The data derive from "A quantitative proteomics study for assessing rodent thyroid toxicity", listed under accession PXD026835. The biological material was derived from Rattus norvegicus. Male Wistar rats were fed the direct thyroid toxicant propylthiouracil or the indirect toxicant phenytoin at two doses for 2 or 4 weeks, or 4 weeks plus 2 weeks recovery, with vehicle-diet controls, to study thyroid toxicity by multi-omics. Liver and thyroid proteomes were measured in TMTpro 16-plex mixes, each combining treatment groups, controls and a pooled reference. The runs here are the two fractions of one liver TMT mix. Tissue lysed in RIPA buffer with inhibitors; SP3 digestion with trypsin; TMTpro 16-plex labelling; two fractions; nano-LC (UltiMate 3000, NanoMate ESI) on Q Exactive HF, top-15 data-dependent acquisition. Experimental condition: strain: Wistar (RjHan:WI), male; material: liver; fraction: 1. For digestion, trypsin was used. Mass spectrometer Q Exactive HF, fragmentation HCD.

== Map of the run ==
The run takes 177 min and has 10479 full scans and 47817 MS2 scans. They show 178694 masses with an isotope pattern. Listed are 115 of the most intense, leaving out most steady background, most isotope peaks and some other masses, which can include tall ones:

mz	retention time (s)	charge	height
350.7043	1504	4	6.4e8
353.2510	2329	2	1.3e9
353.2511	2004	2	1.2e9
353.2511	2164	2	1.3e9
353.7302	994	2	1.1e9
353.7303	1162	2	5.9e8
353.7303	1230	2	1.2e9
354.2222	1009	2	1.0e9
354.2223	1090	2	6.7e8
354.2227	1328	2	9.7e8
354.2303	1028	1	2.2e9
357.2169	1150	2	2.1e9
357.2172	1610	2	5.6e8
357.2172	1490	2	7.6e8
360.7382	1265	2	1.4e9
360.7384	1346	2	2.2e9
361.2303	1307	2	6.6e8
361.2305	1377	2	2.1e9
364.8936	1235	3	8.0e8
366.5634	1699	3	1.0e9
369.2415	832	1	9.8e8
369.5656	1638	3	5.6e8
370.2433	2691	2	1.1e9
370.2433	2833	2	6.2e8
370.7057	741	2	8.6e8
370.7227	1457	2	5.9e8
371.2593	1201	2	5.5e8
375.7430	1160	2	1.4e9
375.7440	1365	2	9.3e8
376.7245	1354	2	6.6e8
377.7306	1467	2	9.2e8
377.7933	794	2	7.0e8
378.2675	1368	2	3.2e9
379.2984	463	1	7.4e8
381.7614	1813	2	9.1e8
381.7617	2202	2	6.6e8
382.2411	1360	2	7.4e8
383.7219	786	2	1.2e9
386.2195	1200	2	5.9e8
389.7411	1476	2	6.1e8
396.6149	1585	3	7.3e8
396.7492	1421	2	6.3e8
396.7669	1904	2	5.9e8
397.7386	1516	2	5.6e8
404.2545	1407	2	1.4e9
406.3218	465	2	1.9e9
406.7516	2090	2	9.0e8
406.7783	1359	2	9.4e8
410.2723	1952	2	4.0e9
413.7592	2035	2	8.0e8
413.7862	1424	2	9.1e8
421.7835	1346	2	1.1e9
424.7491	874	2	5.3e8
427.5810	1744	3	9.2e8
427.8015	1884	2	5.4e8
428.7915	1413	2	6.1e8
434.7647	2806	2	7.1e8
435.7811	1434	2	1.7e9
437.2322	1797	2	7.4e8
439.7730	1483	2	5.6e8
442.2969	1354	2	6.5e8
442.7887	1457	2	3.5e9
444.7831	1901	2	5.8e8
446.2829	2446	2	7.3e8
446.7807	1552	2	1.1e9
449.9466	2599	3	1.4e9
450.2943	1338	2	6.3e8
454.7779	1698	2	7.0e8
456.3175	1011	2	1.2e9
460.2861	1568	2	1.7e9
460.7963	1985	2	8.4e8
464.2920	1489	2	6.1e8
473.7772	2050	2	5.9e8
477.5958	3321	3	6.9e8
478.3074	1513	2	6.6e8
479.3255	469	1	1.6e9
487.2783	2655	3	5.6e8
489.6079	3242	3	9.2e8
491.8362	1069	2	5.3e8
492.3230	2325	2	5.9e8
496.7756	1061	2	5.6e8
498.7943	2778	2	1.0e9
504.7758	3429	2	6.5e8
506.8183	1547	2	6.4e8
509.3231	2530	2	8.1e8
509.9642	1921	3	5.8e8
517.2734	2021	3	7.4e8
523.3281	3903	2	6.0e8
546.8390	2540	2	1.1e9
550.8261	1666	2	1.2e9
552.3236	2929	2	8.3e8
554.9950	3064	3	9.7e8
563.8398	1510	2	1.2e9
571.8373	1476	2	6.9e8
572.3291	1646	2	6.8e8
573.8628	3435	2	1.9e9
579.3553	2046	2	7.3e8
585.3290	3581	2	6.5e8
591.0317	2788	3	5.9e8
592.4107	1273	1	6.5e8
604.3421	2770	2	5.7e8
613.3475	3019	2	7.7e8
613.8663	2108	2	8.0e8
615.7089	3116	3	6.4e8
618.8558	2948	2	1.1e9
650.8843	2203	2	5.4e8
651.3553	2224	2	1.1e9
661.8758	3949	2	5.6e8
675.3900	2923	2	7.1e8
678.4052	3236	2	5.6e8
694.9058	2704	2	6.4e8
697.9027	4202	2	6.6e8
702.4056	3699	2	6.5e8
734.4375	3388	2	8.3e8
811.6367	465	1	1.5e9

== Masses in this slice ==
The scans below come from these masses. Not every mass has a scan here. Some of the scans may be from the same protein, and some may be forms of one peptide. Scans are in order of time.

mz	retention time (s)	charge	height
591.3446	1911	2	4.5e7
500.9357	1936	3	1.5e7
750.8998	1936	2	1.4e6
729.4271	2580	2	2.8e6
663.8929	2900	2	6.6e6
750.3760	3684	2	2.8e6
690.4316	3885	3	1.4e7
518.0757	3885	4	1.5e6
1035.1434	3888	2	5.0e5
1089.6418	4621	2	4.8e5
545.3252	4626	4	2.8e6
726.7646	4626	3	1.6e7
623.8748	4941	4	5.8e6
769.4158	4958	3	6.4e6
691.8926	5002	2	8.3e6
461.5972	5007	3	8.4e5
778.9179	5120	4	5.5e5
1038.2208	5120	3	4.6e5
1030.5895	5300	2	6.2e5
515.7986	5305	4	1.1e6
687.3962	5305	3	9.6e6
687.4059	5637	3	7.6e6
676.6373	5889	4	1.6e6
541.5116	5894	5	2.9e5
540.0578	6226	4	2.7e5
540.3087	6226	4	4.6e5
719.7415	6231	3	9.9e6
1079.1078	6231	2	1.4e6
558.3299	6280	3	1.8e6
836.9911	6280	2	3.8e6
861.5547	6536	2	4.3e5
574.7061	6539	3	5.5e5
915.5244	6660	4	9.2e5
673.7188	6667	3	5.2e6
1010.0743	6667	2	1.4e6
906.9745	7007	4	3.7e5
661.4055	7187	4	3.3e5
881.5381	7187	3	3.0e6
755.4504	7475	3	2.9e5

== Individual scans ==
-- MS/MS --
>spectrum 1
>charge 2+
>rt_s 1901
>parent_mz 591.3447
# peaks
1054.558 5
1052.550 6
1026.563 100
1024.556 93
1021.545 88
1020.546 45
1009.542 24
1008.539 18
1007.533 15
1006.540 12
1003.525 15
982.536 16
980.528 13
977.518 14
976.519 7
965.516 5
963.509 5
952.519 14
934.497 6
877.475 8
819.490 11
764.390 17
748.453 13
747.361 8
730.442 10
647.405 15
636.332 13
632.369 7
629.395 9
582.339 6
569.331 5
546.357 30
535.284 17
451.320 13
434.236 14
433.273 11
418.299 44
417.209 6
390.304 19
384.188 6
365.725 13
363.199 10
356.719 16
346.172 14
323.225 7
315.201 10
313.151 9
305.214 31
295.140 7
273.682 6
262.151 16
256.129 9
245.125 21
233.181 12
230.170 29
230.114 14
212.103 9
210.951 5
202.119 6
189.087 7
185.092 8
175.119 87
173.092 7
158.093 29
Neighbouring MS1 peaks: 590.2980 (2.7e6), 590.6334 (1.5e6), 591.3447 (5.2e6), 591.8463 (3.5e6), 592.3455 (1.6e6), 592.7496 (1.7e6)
Best hit: [TMTpro]-LQTTATSR
Reliability: 0.99
From: Fatty acid synthase (Fasn, P12785)
Matched peaks: {"y1-NH3": 158.093, "y1": 175.119, "y2-NH3": 245.125, "y2": 262.151, "cleaved tag": 305.214, "y3-NH3": 346.172, "y3": 363.199, "a1": 390.304, "y4-NH3": 417.209, "b1": 418.299, "y4": 434.236, "y5": 535.284, "b2": 546.357, "parent-H2O++": 582.339, "b3-H2O": 629.395, "y6": 636.332, "b3": 647.405, "b4-H2O": 730.442, "y7-NH3": 747.361, "b4": 748.453, "y7": 764.390, "b5": 819.490}

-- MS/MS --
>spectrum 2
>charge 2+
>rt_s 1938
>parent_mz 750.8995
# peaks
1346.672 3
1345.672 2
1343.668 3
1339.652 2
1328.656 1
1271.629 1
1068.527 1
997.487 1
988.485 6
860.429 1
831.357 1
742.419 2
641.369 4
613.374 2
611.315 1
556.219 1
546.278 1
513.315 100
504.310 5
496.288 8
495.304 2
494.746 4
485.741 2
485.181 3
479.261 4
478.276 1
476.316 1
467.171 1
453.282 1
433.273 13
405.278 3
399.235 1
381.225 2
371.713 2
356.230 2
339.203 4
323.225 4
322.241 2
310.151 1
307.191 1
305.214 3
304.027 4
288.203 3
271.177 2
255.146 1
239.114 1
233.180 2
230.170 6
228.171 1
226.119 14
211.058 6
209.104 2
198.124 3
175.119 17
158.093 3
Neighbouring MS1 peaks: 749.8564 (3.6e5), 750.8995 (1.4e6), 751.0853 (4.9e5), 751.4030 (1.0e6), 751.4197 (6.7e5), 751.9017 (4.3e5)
Best hit: [TMTpro]-QAHTMDPQLR
Reliability: 0.99
From: Fatty acid synthase (Fasn, P12785)
Matched peaks: {"y1-NH3": 158.093, "y1": 175.119, "internal PQ-CO": 198.124, "internal AH": 209.104, "internal PQ": 226.119, "internal HT": 239.114, "y2-NH3": 271.177, "y2": 288.203, "cleaved tag": 305.214, "internal AHT": 310.151, "internal PQL": 339.203, "y3-NH3": 399.235, "a1": 405.278, "b1": 433.273, "a2": 476.316, "internal HTMD": 485.181, "b6-H2O++": 485.741, "b6++": 494.746, "y4-H2O": 495.304, "y4-NH3": 496.288, "b2": 504.310, "y4": 513.315, "y5-NH3": 611.315, "a3": 613.374, "b3": 641.369, "b4": 742.419, "y7": 860.429, "b6": 988.485, "y8": 997.487, "y9": 1068.527}

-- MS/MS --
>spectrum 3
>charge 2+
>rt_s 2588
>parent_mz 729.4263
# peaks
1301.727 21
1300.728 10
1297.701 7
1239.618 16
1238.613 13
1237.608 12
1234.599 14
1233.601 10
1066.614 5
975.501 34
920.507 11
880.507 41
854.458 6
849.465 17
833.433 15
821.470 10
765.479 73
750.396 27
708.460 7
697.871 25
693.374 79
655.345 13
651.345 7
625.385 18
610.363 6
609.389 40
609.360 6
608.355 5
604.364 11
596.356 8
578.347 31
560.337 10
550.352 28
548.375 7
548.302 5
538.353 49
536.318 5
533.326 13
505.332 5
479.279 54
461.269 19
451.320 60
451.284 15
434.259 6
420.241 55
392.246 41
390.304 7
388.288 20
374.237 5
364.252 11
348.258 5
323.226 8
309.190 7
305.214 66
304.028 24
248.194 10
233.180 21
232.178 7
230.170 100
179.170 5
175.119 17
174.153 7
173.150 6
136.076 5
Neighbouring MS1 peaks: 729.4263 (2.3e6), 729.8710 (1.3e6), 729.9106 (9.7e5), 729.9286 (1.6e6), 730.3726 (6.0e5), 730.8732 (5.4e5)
Best hit: [TMTpro]-SSVN[Deamidated]GVASK[TMTpro]
Reliability: 0.99
From: Methylcrotonoyl-CoA carboxylase subunit alpha, mitochondrial (Mccc1, Q5I0C3)
Matched peaks: {"cleaved tag": 305.214, "a1": 364.252, "y5-H2O++": 374.237, "b1": 392.246, "a2": 451.284, "y1": 451.320, "b2-H2O": 461.269, "b2": 479.279, "y2": 538.353, "a3": 550.352, "b3-H2O": 560.337, "b3": 578.347, "y3": 609.389, "b4": 693.374, "y4": 708.460, "b5": 750.396, "y5": 765.479, "a6": 821.470, "b6": 849.465, "y6": 880.507, "b7": 920.507, "y8": 1066.614}

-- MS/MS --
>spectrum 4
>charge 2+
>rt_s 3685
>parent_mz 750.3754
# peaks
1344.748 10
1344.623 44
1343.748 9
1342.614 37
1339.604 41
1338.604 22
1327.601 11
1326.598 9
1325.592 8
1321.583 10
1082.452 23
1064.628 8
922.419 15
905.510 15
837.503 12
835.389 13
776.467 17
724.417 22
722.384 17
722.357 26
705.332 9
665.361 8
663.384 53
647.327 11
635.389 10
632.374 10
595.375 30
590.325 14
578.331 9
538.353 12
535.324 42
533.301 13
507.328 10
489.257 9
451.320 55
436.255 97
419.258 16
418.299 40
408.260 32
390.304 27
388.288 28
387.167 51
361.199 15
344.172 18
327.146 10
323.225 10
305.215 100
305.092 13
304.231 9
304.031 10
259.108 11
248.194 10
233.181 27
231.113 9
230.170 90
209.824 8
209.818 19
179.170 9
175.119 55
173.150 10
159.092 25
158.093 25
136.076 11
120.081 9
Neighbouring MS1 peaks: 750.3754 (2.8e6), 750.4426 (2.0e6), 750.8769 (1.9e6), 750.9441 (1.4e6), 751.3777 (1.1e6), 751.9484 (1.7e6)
Best hit: [TMTpro]-IC[Carbamidomethyl]SGMGTQWR
Reliability: 0.99
From: Fatty acid synthase (Fasn, P12785)
Matched peaks: {"y1-NH3": 158.093, "W immonium": 159.092, "y1": 175.119, "internal C[Carbamidomethyl]SG": 305.092, "cleaved tag": 305.215, "y2-NH3": 344.172, "y2": 361.199, "a1": 390.304, "b1": 418.299, "y3": 489.257, "b2": 578.331, "y5": 647.327, "b3": 665.361, "b4": 722.384, "y7": 835.389, "y8": 922.419, "y9": 1082.452}

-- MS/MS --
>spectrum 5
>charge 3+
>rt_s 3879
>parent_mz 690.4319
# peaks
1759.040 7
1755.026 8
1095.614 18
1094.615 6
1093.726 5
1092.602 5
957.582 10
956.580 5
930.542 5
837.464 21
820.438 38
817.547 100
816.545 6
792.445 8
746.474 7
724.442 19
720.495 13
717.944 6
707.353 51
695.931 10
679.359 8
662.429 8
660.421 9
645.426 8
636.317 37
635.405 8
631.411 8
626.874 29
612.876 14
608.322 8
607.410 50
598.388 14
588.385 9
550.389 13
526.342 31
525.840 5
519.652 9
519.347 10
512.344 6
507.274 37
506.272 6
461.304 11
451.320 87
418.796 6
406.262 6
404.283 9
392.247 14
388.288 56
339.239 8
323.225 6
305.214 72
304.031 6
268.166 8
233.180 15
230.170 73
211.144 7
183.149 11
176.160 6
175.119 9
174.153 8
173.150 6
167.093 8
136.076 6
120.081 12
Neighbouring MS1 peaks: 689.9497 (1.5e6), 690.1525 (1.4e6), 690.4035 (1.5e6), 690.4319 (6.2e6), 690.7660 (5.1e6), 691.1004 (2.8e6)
Best hit: [TMTpro]-SDEALK[TMTpro]PLGVK[TMTpro]
Reliability: 0.99
From: Fatty acid synthase (Fasn, P12785)
Matched peaks: {"internal PL-CO": 183.149, "internal PL": 211.144, "internal PLG": 268.166, "cleaved tag": 305.214, "b1": 392.247, "y1": 451.320, "b2": 507.274, "y2": 550.389, "y3": 607.410, "a3": 608.322, "b6++": 626.874, "b3": 636.317, "a4": 679.359, "b4": 707.353, "y4": 720.495, "internal EALK[TMTpro]": 746.474, "a5": 792.445, "y5": 817.547, "b5": 820.438}

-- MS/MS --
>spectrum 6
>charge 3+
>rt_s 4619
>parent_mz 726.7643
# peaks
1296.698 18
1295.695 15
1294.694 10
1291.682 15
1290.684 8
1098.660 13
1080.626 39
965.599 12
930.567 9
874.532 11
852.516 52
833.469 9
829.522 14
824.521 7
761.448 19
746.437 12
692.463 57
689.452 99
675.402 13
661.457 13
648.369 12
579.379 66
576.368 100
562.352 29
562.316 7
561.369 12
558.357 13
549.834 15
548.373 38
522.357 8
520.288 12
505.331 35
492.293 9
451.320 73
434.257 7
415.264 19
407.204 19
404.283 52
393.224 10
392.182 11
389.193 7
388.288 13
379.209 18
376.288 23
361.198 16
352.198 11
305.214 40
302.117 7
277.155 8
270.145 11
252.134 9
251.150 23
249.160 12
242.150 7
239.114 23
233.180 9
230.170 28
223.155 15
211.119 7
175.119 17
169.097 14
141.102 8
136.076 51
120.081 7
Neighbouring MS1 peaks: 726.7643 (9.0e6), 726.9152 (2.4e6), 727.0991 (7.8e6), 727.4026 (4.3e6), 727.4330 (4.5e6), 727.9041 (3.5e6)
Best hit: [TMTpro]-VTAIYIDPATHLQK[TMTpro]
Reliability: 0.99
From: Fatty acid synthase (Fasn, P12785)
Matched peaks: {"Y immonium": 136.076, "internal PA-CO": 141.102, "internal PA": 169.097, "internal TH-CO": 211.119, "internal HL-CO": 223.155, "internal TH": 239.114, "internal LQ": 242.150, "internal IY-CO": 249.160, "internal HL": 251.150, "internal PAT-H2O": 252.134, "internal PAT": 270.145, "internal IY": 277.155, "cleaved tag": 305.214, "internal THL": 352.198, "a1": 376.288, "internal HLQ": 379.209, "internal YID": 392.182, "b1": 404.283, "internal PATH": 407.204, "y4++": 415.264, "y1": 451.320, "b2": 505.331, "internal PATHL": 520.288, "a3": 548.373, "y7++": 549.834, "b3-H2O": 558.357, "y2-H2O": 561.369, "y2-NH3": 562.352, "b3": 576.368, "y2": 579.379, "a4": 661.457, "b4": 689.452, "y3": 692.463, "a5": 824.521, "y4": 829.522, "b5": 852.516, "y5": 930.567, "b6": 965.599, "b7": 1080.626, "y7": 1098.660}

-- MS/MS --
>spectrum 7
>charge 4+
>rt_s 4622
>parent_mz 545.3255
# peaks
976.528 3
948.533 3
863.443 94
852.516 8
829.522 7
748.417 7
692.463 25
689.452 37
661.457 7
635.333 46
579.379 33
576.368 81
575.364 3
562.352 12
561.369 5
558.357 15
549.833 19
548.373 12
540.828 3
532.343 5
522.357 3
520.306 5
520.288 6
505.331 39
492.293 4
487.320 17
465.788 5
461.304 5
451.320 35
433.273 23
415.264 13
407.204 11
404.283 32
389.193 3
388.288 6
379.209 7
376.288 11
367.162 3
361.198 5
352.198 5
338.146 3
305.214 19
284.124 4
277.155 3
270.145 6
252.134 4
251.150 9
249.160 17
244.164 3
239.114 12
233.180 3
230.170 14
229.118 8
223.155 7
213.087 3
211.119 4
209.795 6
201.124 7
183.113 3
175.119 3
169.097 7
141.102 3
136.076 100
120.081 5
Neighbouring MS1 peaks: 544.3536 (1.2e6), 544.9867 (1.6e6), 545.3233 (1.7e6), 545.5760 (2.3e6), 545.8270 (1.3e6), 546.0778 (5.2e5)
The same neutral mass as scan 6, at another charge and at about the same time. The peaks in common include that scan's b4, b5, y1, y2, y3, y4, y4++ and y7++.
Best hit: [TMTpro]-VTAIYIDPATHLQK[TMTpro]
Reliability: 0.99
From: Fatty acid synthase (Fasn, P12785)
Matched peaks: {"Y immonium": 136.076, "internal PA-CO": 141.102, "internal PA": 169.097, "internal ID-CO": 201.124, "internal TH-CO": 211.119, "internal DP": 213.087, "internal HL-CO": 223.155, "internal ID": 229.118, "internal TH": 239.114, "internal IY-CO": 249.160, "internal HL": 251.150, "internal PAT-H2O": 252.134, "internal PAT": 270.145, "internal IY": 277.155, "internal DPA": 284.124, "cleaved tag": 305.214, "internal THL": 352.198, "a1": 376.288, "internal HLQ": 379.209, "b1": 404.283, "internal PATH": 407.204, "y4++": 415.264, "y1": 451.320, "y5++": 465.788, "b2-H2O": 487.320, "b2": 505.331, "internal PATHL": 520.288, "parent-H2O++++": 540.828, "a3": 548.373, "y7++": 549.833, "b3-H2O": 558.357, "y2-H2O": 561.369, "y2-NH3": 562.352, "b3": 576.368, "y2": 579.379, "a4": 661.457, "b4": 689.452, "y3": 692.463, "y4": 829.522, "b5": 852.516}

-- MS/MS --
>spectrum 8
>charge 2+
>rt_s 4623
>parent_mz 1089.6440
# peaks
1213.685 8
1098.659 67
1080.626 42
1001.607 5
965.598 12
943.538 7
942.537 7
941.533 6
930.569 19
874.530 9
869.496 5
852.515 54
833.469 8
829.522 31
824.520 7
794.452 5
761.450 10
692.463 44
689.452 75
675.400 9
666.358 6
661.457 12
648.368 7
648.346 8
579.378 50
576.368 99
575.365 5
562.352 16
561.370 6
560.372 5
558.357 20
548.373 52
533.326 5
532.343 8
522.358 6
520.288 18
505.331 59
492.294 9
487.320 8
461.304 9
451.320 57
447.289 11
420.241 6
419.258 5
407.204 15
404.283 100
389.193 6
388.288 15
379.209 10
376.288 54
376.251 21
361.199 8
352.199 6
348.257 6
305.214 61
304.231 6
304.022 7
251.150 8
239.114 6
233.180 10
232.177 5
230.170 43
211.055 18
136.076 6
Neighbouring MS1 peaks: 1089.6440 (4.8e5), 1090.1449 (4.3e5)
The same neutral mass as scan 7, in a different charge state and at about the same time. Shared peaks include scan 7's b2, b3, b4, b5, y1, y2, y3 and y4.
Best hit: [TMTpro]-VTAIYIDPATHLQK[TMTpro]
Reliability: 0.99
From: Fatty acid synthase (Fasn, P12785)
Matched peaks: {"Y immonium": 136.076, "internal TH": 239.114, "internal HL": 251.150, "cleaved tag": 305.214, "internal THL": 352.199, "a1": 376.288, "internal HLQ": 379.209, "b1": 404.283, "internal PATH": 407.204, "y1": 451.320, "b2-H2O": 487.320, "b2": 505.331, "internal PATHL": 520.288, "a3": 548.373, "b3-H2O": 558.357, "y2-H2O": 561.370, "y2-NH3": 562.352, "b3": 576.368, "y2": 579.378, "internal PATHLQ": 648.346, "a4": 661.457, "b4": 689.452, "y3": 692.463, "a5": 824.520, "y4": 829.522, "b5": 852.515, "y5": 930.569, "b6": 965.598, "y6": 1001.607, "b7": 1080.626, "y7": 1098.659, "y8": 1213.685}

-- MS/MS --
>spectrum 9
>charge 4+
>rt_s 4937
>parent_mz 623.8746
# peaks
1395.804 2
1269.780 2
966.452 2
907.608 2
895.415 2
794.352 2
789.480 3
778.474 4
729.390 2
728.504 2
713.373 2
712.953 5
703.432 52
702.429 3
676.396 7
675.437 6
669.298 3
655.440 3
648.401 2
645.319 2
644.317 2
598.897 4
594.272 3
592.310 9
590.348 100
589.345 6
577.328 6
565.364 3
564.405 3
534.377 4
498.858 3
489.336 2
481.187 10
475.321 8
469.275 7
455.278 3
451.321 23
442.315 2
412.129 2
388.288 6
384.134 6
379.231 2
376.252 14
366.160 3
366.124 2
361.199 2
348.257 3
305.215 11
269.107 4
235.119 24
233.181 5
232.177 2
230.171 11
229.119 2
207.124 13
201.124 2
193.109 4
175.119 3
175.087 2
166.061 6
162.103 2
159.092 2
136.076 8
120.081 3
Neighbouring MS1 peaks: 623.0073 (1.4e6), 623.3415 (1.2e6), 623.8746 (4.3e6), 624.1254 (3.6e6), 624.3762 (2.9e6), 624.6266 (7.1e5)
Best hit: [TMTpro]-AVDIPHMDIEALK[TMTpro]K[TMTpro]
Reliability: 0.99
From: Large ribosomal subunit protein uL1 (Rpl10a, P62907)
Matched peaks: {"internal DI-CO": 201.124, "internal PH-CO": 207.124, "internal DI": 229.119, "internal PH": 235.119, "internal HM": 269.107, "cleaved tag": 305.215, "a1": 348.257, "internal PHM": 366.160, "b1": 376.252, "internal HMD": 384.134, "y2++": 442.315, "y1": 451.321, "b6++": 469.275, "b2": 475.321, "internal PHMD": 481.187, "y3++": 498.858, "y4++": 534.377, "b3": 590.348, "b8++": 592.310, "internal PHMDI": 594.272, "y5++": 598.897, "y6++": 655.440, "a4": 675.437, "b4": 703.432, "y7++": 712.953, "b10++": 713.373, "y8++": 778.474}
Probably co-isolated: [TMTpro]-SQGVILASYGPEWR, 3+, precursor 623.01. Ions: y1 175.119, y2 361.199, b3 577.328, y5 644.317, b4 676.396, b5 789.480

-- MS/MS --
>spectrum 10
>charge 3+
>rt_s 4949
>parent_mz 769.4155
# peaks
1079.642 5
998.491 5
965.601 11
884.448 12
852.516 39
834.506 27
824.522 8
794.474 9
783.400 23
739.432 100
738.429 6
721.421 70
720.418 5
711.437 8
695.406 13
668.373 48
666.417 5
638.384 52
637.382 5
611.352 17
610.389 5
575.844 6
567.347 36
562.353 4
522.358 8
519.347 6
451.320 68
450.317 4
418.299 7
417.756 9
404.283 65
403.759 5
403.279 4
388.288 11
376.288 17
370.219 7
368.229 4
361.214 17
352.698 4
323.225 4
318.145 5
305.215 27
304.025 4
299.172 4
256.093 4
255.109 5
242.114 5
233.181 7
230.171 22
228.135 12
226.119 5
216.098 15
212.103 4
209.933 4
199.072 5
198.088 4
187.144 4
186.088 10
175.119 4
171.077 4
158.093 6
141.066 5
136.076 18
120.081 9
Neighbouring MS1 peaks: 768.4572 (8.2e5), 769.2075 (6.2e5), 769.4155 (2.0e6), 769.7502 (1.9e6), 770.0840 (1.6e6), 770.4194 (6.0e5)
Best hit: [TMTpro]-VYATILNAGTNTDGC[Carbamidomethyl]K[TMTpro]
Reliability: 0.99
From: Fatty acid synthase (Fasn, P12785)
Matched peaks: {"Y immonium": 136.076, "internal NA-CO": 158.093, "internal NA": 186.088, "internal TN-H2O": 198.088, "internal TN": 216.098, "internal LN": 228.135, "internal LNA": 299.172, "cleaved tag": 305.215, "a1": 376.288, "b1": 404.283, "y1": 451.320, "b2": 567.347, "a3": 610.389, "y2": 611.352, "b3": 638.384, "y3": 668.373, "a4": 711.437, "b4-H2O": 721.421, "b4": 739.432, "y4": 783.400, "a5": 824.522, "b5-H2O": 834.506, "b5": 852.516, "y5": 884.448, "b6": 965.601, "y6": 998.491, "b7": 1079.642}

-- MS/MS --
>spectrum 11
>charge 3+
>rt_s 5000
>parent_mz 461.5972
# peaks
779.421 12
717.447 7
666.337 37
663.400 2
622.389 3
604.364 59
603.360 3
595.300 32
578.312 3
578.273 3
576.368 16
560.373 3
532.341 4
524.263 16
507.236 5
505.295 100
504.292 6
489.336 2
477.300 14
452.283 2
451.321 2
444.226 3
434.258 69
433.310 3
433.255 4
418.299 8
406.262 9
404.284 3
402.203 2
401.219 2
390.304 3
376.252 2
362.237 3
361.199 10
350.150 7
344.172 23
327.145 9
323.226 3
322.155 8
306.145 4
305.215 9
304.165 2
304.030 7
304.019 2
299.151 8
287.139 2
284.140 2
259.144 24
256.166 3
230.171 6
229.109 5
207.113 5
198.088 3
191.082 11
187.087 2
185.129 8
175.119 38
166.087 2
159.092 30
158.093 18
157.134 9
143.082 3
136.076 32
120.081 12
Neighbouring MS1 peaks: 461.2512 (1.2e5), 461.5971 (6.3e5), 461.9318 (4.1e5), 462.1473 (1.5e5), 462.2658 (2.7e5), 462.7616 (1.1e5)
Best hit: [TMTpro]-EAVLAAYWR
Reliability: 0.99
From: Fatty acid synthase (Fasn, P12785)
Matched peaks: {"Y immonium": 136.076, "internal AA": 143.082, "internal LA-CO": 157.134, "y1-NH3": 158.093, "W immonium": 159.092, "y1": 175.119, "internal LA": 185.129, "internal LAA": 256.166, "cleaved tag": 305.215, "internal AAY": 306.145, "internal YW-CO": 322.155, "y2-NH3": 344.172, "internal YW": 350.150, "y2": 361.199, "a1": 406.262, "b1": 434.258, "a2": 477.300, "b2": 505.295, "y3-NH3": 507.236, "y3": 524.263, "a3": 576.368, "y4-NH3": 578.273, "y4": 595.300, "b3": 604.364, "y5": 666.337, "b4": 717.447, "y6": 779.421}

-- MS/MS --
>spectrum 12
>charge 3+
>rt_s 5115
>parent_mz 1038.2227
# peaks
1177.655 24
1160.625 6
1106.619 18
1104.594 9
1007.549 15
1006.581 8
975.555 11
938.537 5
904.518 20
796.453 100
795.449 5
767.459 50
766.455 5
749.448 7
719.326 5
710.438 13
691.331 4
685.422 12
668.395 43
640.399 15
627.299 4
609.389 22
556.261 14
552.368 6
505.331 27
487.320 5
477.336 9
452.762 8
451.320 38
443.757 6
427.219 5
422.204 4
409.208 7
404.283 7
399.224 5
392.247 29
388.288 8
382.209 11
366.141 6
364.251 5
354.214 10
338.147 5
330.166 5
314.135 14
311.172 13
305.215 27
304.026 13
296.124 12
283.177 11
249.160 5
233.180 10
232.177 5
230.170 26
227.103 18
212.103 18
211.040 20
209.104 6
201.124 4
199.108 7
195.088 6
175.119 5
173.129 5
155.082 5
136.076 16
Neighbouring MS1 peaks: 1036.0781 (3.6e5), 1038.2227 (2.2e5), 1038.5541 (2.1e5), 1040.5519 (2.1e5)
Best hit: [TMTpro]-SLYQPGGVAPESLEYIEAHGTGTK[TMTpro]
Reliability: 0.99
From: Fatty acid synthase (Fasn, P12785)
Matched peaks: {"Y immonium": 136.076, "internal PG": 155.082, "internal SL-CO": 173.129, "internal HG": 195.088, "internal PE-CO": 199.108, "internal SL": 201.124, "internal AH": 209.104, "internal PGG": 212.103, "internal PE": 227.103, "internal PES-H2O": 296.124, "cleaved tag": 305.215, "internal PGGV": 311.172, "internal PES": 314.135, "internal ESL": 330.166, "internal EAH": 338.147, "a1": 364.251, "internal PGGVA": 382.209, "b1": 392.247, "internal PESL": 427.219, "y6-H2O++": 443.757, "y1": 451.320, "y6++": 452.762, "a2": 477.336, "b2-H2O": 487.320, "b2": 505.331, "y2": 552.368, "internal PESLE": 556.261, "y3": 609.389, "a3": 640.399, "b3": 668.395, "y4": 710.438, "internal PESLEY": 719.326, "y5-H2O": 749.448, "y5": 767.459, "b4": 796.453, "y6": 904.518, "y7": 975.555, "b7": 1007.549, "y8": 1104.594, "b8": 1106.619, "b9-NH3": 1160.625, "b9": 1177.655}

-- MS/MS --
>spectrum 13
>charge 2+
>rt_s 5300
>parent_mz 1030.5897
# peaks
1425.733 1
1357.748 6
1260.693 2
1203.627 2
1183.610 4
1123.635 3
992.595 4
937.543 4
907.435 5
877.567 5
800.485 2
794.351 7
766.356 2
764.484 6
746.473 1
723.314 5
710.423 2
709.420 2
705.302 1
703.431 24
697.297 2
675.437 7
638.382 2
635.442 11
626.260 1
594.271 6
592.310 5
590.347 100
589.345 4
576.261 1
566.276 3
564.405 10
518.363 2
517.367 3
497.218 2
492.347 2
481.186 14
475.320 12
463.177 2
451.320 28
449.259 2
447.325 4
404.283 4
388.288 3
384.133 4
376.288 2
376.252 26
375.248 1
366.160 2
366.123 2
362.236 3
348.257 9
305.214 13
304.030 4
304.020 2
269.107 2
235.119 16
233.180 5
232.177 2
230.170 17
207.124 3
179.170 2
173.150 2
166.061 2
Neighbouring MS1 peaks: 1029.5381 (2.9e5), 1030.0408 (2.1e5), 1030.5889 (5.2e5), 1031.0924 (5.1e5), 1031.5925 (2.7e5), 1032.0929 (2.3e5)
Relative to scan 9, the neutral mass is about 432.30 Da lighter. The peaks in common include scan 9's b1, b2, b3, b4, b8++ and y1.
Best hit: [TMTpro]-AVDIPHMDIEALK[TMTpro]
Reliability: 0.99
From: Large ribosomal subunit protein uL1 (Rpl10a, P62907)
Matched peaks: {"internal PH-CO": 207.124, "internal PH": 235.119, "internal HM": 269.107, "cleaved tag": 305.214, "a1": 348.257, "internal PHM": 366.160, "b1": 376.252, "internal HMD": 384.133, "a2": 447.325, "y1": 451.320, "b2": 475.320, "internal PHMD": 481.186, "internal HMDI": 497.218, "y2": 564.405, "b3": 590.347, "b8++": 592.310, "internal PHMDI": 594.271, "y3": 635.442, "a4": 675.437, "b4": 703.431, "internal PHMDIE": 723.314, "y4-H2O": 746.473, "y4": 764.484, "b5": 800.485, "y5": 877.567, "b6": 937.543, "y6": 992.595, "y7": 1123.635, "b8": 1183.610, "y8": 1260.693, "y9": 1357.748, "b10": 1425.733}

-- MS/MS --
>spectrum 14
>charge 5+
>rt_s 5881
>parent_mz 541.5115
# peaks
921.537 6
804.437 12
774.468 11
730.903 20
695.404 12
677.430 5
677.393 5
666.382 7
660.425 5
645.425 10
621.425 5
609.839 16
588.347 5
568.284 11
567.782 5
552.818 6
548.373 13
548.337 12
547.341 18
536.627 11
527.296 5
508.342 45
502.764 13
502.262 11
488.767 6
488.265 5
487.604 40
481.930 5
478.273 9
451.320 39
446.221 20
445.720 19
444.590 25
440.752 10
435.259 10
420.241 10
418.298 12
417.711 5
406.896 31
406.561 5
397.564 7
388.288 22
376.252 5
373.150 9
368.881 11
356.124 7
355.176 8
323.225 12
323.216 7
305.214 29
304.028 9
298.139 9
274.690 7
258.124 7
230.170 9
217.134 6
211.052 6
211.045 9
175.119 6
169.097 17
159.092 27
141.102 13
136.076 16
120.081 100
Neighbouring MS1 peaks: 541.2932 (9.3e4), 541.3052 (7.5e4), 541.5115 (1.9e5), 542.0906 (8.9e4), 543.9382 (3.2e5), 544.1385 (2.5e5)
Best hit: [TMTpro]-DHK[TMTpro]DNLEFFLTNLGK[TMTpro]
Reliability: 0.99
From: Fatty acid synthase (Fasn, P12785)
Matched peaks: {"F immonium": 120.081, "cleaved tag": 305.214, "b4+++": 368.881, "b5+++": 406.896, "b1": 420.241, "b6+++": 444.590, "y1": 451.320, "b7+++": 487.604, "y2": 508.342, "b8+++": 536.627, "internal K[TMTpro]D": 548.337, "b4++": 552.818, "b5++": 609.839, "y3": 621.425, "b6++": 666.382, "b7++": 730.903, "b8++": 804.437}

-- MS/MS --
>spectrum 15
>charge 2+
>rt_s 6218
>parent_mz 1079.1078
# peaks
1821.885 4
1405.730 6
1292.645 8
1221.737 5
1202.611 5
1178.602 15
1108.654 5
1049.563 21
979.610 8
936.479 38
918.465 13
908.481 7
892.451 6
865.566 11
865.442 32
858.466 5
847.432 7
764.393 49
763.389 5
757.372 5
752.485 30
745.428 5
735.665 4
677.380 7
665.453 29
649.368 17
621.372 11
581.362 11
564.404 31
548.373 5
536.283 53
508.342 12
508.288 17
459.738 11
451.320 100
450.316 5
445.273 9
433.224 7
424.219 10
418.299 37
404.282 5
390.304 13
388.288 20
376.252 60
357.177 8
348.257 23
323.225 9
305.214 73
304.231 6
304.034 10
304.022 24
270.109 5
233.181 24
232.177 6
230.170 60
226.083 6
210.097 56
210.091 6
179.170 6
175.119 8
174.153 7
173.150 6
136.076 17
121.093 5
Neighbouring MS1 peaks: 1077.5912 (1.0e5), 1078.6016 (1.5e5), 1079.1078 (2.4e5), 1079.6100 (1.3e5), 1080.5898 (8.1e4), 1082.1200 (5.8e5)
Best hit: [TMTpro]-AC[Carbamidomethyl]IDTALENLSTLK[TMTpro]
Reliability: 0.99
From: Fatty acid synthase (Fasn, P12785)
Matched peaks: {"cleaved tag": 305.214, "a1": 348.257, "internal LEN": 357.177, "b1": 376.252, "y1": 451.320, "a2": 508.288, "b2": 536.283, "y2": 564.404, "a3": 621.372, "b3": 649.368, "y3": 665.453, "y4": 752.485, "b4": 764.393, "b5-H2O": 847.432, "b5": 865.442, "y5": 865.566, "a6": 908.481, "b6-H2O": 918.465, "b6": 936.479, "y6": 979.610, "b7": 1049.563, "y7": 1108.654, "b8": 1178.602, "y8": 1221.737, "b9": 1292.645, "b10": 1405.730}

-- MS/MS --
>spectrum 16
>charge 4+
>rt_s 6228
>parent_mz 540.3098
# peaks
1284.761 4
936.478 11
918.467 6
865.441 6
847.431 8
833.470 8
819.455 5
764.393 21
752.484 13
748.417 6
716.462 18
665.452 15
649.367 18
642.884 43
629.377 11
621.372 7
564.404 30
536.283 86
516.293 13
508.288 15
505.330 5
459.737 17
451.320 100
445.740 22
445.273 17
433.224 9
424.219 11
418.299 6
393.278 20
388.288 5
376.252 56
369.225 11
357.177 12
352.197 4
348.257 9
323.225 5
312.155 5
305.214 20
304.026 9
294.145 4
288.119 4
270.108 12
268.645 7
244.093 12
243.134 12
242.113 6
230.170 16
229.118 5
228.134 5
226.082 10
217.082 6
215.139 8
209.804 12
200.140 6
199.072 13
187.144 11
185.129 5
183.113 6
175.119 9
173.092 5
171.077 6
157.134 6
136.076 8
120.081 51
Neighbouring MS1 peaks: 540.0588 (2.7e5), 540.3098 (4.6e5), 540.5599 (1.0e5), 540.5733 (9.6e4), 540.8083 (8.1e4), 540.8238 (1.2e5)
Best hit: [TMTpro]-AC[Carbamidomethyl]IDTALENLSTLK[TMTpro] as its M+1 isotope
Reliability: 0.99
From: Fatty acid synthase (Fasn, P12785)
Matched peaks: {"internal AL-CO": 157.134, "internal TA": 173.092, "internal AL": 185.129, "internal TL-CO": 187.144, "internal DT-H2O": 199.072, "internal NL-CO": 200.140, "internal TL": 215.139, "internal DT": 217.082, "internal EN-H2O": 226.082, "internal NL": 228.134, "internal ID": 229.118, "internal LE": 243.134, "internal EN": 244.093, "internal DTA-H2O": 270.108, "internal DTA": 288.119, "cleaved tag": 305.214, "a1": 348.257, "internal LEN": 357.177, "b1": 376.252, "y1": 451.320, "a2": 508.288, "b2": 536.283, "y2": 564.404, "a3": 621.372, "b3": 649.367, "y3": 665.452, "y4": 752.484, "b4": 764.393, "b5-H2O": 847.431, "b5": 865.441, "b6-H2O": 918.467, "b6": 936.478}

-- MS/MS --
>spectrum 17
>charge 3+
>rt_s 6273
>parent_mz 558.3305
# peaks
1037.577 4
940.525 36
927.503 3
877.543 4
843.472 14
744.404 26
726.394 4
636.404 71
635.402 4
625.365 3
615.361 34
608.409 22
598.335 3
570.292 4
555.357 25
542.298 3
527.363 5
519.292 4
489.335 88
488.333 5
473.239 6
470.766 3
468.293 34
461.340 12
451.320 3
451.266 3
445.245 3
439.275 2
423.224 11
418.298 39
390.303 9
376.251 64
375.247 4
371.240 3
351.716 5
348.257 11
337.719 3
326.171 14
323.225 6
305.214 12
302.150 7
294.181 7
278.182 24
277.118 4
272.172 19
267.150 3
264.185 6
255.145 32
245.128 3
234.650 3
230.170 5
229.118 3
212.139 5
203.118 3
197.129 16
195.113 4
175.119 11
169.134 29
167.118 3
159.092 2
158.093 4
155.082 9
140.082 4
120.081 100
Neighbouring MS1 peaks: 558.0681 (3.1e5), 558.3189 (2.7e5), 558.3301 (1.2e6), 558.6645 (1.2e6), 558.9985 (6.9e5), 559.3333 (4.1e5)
Best hit: [TMTpro]-ALFPPVEFPVPR
Reliability: 0.99
From: Fatty acid synthase (Fasn, P12785)
Matched peaks: {"F immonium": 120.081, "y1-NH3": 158.093, "internal PP-CO": 167.118, "internal PV-CO": 169.134, "y1": 175.119, "internal PP": 195.113, "internal PV": 197.129, "internal VE": 229.118, "y4++": 234.650, "internal FP": 245.128, "y2-NH3": 255.145, "y2": 272.172, "internal EF": 277.118, "internal PPV": 294.181, "cleaved tag": 305.214, "internal PVE": 326.171, "a1": 348.257, "y3": 371.240, "b1": 376.251, "internal PPVE": 423.224, "y4-NH3": 451.266, "a2": 461.340, "y4": 468.293, "y8++": 470.766, "internal PVEF": 473.239, "b2": 489.335, "y9++": 519.292, "internal PPVEF": 570.292, "y5-NH3": 598.335, "a3": 608.409, "y5": 615.361, "b3": 636.404, "y6-H2O": 726.394, "y6": 744.404, "y7": 843.472, "y8": 940.525, "y9": 1037.577}

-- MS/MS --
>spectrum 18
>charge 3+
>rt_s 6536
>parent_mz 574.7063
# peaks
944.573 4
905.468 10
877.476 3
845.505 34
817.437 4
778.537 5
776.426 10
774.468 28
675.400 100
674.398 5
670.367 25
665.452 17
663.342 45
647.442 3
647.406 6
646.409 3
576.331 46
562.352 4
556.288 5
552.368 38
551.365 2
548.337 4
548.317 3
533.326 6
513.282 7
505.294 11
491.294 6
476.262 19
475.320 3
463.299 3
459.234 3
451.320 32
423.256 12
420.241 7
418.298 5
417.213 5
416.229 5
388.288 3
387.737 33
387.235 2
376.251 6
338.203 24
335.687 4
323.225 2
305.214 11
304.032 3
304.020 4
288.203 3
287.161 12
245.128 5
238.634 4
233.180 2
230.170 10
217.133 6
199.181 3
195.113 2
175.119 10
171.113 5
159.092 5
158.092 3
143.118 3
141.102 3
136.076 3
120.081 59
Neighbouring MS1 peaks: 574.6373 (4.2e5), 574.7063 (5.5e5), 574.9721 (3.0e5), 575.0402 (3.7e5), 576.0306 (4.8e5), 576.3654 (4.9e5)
Best hit: [TMTpro]-AEAVVAVLLTK[TMTpro]
Reliability: 0.99
From: Fatty acid synthase (Fasn, P12785)
Matched peaks: {"internal AV-CO": 143.118, "internal AV": 171.113, "cleaved tag": 305.214, "b1": 376.251, "y1": 451.320, "b2": 505.294, "a3": 548.337, "y2": 552.368, "b3": 576.331, "a4": 647.406, "y3-H2O": 647.442, "y3": 665.452, "b4": 675.400, "b5": 774.468, "y4": 778.537, "b6": 845.505, "b7": 944.573}

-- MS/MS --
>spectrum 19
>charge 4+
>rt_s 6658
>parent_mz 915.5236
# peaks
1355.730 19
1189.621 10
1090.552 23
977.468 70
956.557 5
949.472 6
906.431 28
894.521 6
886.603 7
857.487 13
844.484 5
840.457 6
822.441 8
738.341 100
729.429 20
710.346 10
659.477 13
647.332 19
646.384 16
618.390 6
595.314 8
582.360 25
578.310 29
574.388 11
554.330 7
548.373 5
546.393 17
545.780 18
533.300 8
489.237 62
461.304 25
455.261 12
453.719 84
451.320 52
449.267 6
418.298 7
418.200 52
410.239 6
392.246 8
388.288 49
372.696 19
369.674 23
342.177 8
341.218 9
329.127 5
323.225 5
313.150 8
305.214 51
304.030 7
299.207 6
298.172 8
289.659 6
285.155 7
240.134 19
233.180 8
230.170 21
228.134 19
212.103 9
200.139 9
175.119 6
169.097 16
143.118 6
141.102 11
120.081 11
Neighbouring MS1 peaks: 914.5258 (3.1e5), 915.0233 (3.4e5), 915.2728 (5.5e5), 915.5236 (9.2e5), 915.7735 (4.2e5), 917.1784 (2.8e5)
Best hit: [TMTpro]-SGEC[Carbamidomethyl]PAAIVGGINLLLK[TMTpro]PNTSVQFMK[TMTpro] as its M+2 isotope
Reliability: 0.98
From: Fatty acid synthase (Fasn, P12785)
Matched peaks: {"F immonium": 120.081, "internal GGI": 228.134, "internal PAA": 240.134, "internal GIN": 285.155, "cleaved tag": 305.214, "internal PNT": 313.150, "internal C[Carbamidomethyl]PA": 329.127, "internal INL": 341.218, "internal GGIN": 342.177, "b1": 392.246, "b2": 449.267, "y1": 451.320, "b3": 578.310, "y2": 582.360, "internal LLK[TMTpro]": 659.477, "a4": 710.346, "y3": 729.429, "b4": 738.341, "y4-NH3": 840.457, "y4": 857.487, "y10++": 894.521, "b6": 906.431, "a7": 949.472, "y5": 956.557, "b7": 977.468, "b8": 1090.552, "b9": 1189.621, "y9": 1355.730}

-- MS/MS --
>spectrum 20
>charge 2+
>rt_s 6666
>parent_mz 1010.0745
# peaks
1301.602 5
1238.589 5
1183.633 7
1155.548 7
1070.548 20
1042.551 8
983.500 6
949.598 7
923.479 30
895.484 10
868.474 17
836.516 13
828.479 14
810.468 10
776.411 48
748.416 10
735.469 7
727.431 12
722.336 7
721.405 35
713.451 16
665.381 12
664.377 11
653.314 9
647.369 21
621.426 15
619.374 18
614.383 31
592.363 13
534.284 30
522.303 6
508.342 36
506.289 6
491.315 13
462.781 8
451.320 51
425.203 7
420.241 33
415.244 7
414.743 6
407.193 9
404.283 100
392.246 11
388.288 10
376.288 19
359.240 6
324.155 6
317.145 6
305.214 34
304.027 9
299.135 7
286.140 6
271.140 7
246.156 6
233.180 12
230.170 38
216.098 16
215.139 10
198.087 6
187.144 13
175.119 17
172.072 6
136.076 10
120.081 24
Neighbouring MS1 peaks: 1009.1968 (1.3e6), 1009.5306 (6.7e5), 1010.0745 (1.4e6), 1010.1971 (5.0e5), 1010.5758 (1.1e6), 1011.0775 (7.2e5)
Relative to scan 14, the neutral mass is about 684.39 Da lighter. The peaks in common include scan 14's b1, y1, y2 and y3.
Best hit: [TMTpro]-DNLEFFLTNLGK[TMTpro]
Reliability: 0.99
From: Fatty acid synthase (Fasn, P12785)
Matched peaks: {"F immonium": 120.081, "cleaved tag": 305.214, "a1": 392.246, "b1": 420.241, "y1": 451.320, "y2-NH3": 491.315, "a2": 506.289, "y2": 508.342, "b2": 534.284, "a3": 619.374, "y3": 621.426, "b3": 647.369, "y4": 735.469, "a4": 748.416, "b4": 776.411, "y5": 836.516, "a5": 895.484, "b5": 923.479, "y6": 949.598, "a6": 1042.551, "b6": 1070.548, "b7": 1183.633}

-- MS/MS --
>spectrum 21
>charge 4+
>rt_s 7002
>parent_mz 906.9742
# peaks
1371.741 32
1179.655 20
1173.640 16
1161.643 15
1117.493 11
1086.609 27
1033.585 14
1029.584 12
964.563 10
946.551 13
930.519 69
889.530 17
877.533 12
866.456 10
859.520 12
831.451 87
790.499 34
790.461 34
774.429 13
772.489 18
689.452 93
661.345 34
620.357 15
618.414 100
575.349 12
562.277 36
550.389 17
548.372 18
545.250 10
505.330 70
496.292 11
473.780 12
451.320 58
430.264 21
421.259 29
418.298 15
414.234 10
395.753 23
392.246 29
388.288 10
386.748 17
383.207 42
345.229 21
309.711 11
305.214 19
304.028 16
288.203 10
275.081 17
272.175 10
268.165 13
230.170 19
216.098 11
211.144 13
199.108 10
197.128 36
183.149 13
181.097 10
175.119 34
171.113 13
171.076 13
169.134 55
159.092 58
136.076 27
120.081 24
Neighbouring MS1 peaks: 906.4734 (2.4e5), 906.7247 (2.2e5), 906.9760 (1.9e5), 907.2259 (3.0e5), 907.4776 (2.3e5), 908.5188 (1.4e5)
Best hit: [TMTpro]-SILATSSSQPVWLTAMNC[Carbamidomethyl]PTSGVVGLVNC[Carbamidomethyl]LR as its M+2 isotope
Reliability: 0.95
Other contenders: [TMTpro]-SILATSSSQPVWLTAMN[Deamidated]C[Carbamidomethyl]PTSGVVGLVNC[Carbamidomethyl]LR as its M+1 isotope, 0.05
From: Fatty acid synthase (Fasn, P12785)
Matched peaks (first sequence): {"W immonium": 159.092, "internal PV-CO": 169.134, "internal GL": 171.113, "y1": 175.119, "internal PT-H2O": 181.097, "internal PV": 197.128, "internal PT": 199.108, "internal SQ": 216.098, "internal NC[Carbamidomethyl]": 275.081, "y2": 288.203, "cleaved tag": 305.214, "internal PVW": 383.207, "b1": 392.246, "internal PVWL": 496.292, "b2": 505.330, "y4-NH3": 545.250, "y4": 562.277, "b3": 618.414, "y5": 661.345, "b4": 689.452, "b5-H2O": 772.489, "y6": 774.429, "b5": 790.499, "y7": 831.451, "b6-H2O": 859.520, "b6": 877.533, "y8": 930.519, "b7-H2O": 946.551, "b7": 964.563, "y9": 1029.584, "b8-H2O": 1033.585, "y10": 1086.609, "b9-H2O": 1161.643, "y11": 1173.640, "b9": 1179.655, "y13": 1371.741}

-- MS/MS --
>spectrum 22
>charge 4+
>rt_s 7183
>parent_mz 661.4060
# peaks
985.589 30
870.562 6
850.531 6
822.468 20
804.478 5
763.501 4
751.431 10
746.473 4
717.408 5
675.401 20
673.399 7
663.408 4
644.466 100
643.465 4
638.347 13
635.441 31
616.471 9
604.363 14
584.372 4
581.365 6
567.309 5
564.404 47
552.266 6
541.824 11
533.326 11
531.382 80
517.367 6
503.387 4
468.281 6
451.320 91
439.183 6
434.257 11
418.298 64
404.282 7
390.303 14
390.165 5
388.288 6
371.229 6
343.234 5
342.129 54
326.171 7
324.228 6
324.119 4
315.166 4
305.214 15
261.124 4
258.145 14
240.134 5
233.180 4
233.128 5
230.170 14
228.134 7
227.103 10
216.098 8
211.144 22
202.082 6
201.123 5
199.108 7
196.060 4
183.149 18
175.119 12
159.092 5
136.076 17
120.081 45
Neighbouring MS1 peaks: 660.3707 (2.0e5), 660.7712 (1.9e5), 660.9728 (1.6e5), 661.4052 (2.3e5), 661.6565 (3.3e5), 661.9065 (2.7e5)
Best hit: [TMTpro]-LLLPEDPLISGLLNSQALK[TMTpro]
Reliability: 0.99
From: Fatty acid synthase (Fasn, P12785)
Matched peaks: {"internal LP-CO": 183.149, "internal PE-CO": 199.108, "internal IS": 201.123, "internal NS": 202.082, "internal LP": 211.144, "internal SQ": 216.098, "internal PE": 227.103, "internal LN": 228.134, "internal ISG-H2O": 240.134, "internal ISG": 258.145, "cleaved tag": 305.214, "internal LNS": 315.166, "internal PED-H2O": 324.119, "internal LLP": 324.228, "internal DPL": 326.171, "internal PED": 342.129, "internal LISG": 371.229, "a1": 390.303, "b1": 418.298, "internal PEDP": 439.183, "y1": 451.320, "internal PLISG": 468.281, "a2": 503.387, "b2": 531.382, "internal PEDPL": 552.266, "y2": 564.404, "internal PLISGL": 581.365, "a3": 616.471, "y3": 635.441, "b3": 644.466, "y4-NH3": 746.473, "y4": 763.501, "y5": 850.531, "b5": 870.562, "b6": 985.589}
Probably co-isolated: [TMTpro]-FDALALATSAALMNIR, 3+, precursor 661.37. Ions: y1 175.119, b2 567.309, b3 638.347, y6 717.408, b4 751.431, b5 822.468

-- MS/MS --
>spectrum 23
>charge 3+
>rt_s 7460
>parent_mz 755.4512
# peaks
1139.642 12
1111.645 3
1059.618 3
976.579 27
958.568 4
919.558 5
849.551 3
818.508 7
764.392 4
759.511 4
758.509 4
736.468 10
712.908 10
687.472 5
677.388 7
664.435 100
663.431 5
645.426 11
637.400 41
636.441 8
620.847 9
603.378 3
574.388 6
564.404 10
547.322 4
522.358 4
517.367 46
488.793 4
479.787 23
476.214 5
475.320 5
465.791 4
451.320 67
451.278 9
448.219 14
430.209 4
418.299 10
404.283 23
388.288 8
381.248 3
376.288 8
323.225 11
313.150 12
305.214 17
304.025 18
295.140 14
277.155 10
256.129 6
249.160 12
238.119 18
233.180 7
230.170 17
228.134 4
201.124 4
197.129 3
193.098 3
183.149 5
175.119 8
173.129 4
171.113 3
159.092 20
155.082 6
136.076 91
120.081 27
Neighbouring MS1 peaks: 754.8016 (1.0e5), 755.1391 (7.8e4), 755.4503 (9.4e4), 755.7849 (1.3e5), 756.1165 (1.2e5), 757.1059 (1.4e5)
Best hit: [TMTpro]-VLFPGTGYLYLVWK[TMTpro]
Reliability: 0.99
From: Fatty acid synthase (Fasn, P12785)
Matched peaks: {"F immonium": 120.081, "Y immonium": 136.076, "internal PG": 155.082, "W immonium": 159.092, "internal PGT-H2O": 238.119, "internal YL-CO": 249.160, "internal PGT": 256.129, "internal YL": 277.155, "cleaved tag": 305.214, "internal PGTG": 313.150, "a1": 376.288, "b1": 404.283, "y1": 451.320, "internal PGTGY": 476.214, "b2": 517.367, "a3": 636.441, "y2": 637.400, "b3": 664.435, "y3": 736.468, "b5": 818.508, "y4": 849.551, "b6": 919.558, "b7-H2O": 958.568, "b7": 976.579, "a8": 1111.645, "b8": 1139.642}

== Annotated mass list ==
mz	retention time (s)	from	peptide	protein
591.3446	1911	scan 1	[TMTpro]-LQTTATSR	Fasn
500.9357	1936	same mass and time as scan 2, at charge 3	[TMTpro]-QAHTMDPQLR	Fasn
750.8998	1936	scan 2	[TMTpro]-QAHTMDPQLR	Fasn
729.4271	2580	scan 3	[TMTpro]-SSVN[Deamidated]GVASK[TMTpro]	Mccc1
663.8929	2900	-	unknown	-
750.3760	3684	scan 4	[TMTpro]-IC[Carbamidomethyl]SGMGTQWR	Fasn
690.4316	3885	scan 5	[TMTpro]-SDEALK[TMTpro]PLGVK[TMTpro]	Fasn
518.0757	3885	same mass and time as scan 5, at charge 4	[TMTpro]-SDEALK[TMTpro]PLGVK[TMTpro]	Fasn
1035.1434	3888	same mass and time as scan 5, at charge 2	[TMTpro]-SDEALK[TMTpro]PLGVK[TMTpro]	Fasn
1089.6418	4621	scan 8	[TMTpro]-VTAIYIDPATHLQK[TMTpro]	Fasn
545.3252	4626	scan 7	[TMTpro]-VTAIYIDPATHLQK[TMTpro]	Fasn
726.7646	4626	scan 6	[TMTpro]-VTAIYIDPATHLQK[TMTpro]	Fasn
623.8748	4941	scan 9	[TMTpro]-AVDIPHMDIEALK[TMTpro]K[TMTpro]	Rpl10a
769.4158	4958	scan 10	[TMTpro]-VYATILNAGTNTDGC[Carbamidomethyl]K[TMTpro]	Fasn
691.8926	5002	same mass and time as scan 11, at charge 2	[TMTpro]-EAVLAAYWR	Fasn
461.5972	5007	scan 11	[TMTpro]-EAVLAAYWR	Fasn
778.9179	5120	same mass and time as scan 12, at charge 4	[TMTpro]-SLYQPGGVAPESLEYIEAHGTGTK[TMTpro]	Fasn
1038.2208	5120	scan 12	[TMTpro]-SLYQPGGVAPESLEYIEAHGTGTK[TMTpro]	Fasn
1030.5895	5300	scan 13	[TMTpro]-AVDIPHMDIEALK[TMTpro]	Rpl10a
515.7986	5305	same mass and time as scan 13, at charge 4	[TMTpro]-AVDIPHMDIEALK[TMTpro]	Rpl10a
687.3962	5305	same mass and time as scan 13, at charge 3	[TMTpro]-AVDIPHMDIEALK[TMTpro]	Rpl10a
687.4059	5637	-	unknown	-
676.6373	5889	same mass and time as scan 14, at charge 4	[TMTpro]-DHK[TMTpro]DNLEFFLTNLGK[TMTpro]	Fasn
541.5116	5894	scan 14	[TMTpro]-DHK[TMTpro]DNLEFFLTNLGK[TMTpro]	Fasn
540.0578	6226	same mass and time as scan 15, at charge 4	[TMTpro]-AC[Carbamidomethyl]IDTALENLSTLK[TMTpro]	Fasn
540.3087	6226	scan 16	[TMTpro]-AC[Carbamidomethyl]IDTALENLSTLK[TMTpro] as its M+1 isotope	Fasn
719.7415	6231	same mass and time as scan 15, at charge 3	[TMTpro]-AC[Carbamidomethyl]IDTALENLSTLK[TMTpro]	Fasn
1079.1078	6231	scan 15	[TMTpro]-AC[Carbamidomethyl]IDTALENLSTLK[TMTpro]	Fasn
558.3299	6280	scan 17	[TMTpro]-ALFPPVEFPVPR	Fasn
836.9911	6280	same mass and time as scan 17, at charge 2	[TMTpro]-ALFPPVEFPVPR	Fasn
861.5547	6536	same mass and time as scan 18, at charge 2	[TMTpro]-AEAVVAVLLTK[TMTpro]	Fasn
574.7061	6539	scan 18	[TMTpro]-AEAVVAVLLTK[TMTpro]	Fasn
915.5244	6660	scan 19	[TMTpro]-SGEC[Carbamidomethyl]PAAIVGGINLLLK[TMTpro]PNTSVQFMK[TMTpro] as its M+2 isotope	Fasn
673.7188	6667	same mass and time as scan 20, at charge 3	[TMTpro]-DNLEFFLTNLGK[TMTpro]	Fasn
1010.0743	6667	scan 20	[TMTpro]-DNLEFFLTNLGK[TMTpro]	Fasn
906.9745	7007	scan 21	[TMTpro]-SILATSSSQPVWLTAMNC[Carbamidomethyl]PTSGVVGLVNC[Carbamidomethyl]LR as its M+2 isotope	Fasn
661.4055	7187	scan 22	[TMTpro]-LLLPEDPLISGLLNSQALK[TMTpro]	Fasn
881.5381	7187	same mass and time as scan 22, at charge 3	[TMTpro]-LLLPEDPLISGLLNSQALK[TMTpro]	Fasn
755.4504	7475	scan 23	[TMTpro]-VLFPGTGYLYLVWK[TMTpro]	Fasn

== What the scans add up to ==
- Scans 1, 2, 4, 5, 6, 7, 8, 10, 11, 12, 14, 15, 16, 17, 18, 19, 20, 21, 22 and 23: 17 peptides of Fatty acid synthase (Fasn, P12785). These scans cover residues 71-80, 177-202, 225-235, 242-257, 275-298, 495-504, 523-533, 598-606, 788-802, 814-825, 884-897, 1053-1066, 1098-1105, 1202-1234 and 1424-1454 of its 2505 residues.
- Scans 9 and 13: 2 peptides of Large ribosomal subunit protein uL1 (Rpl10a, P62907). These scans cover residues 79-92 of its 217 residues.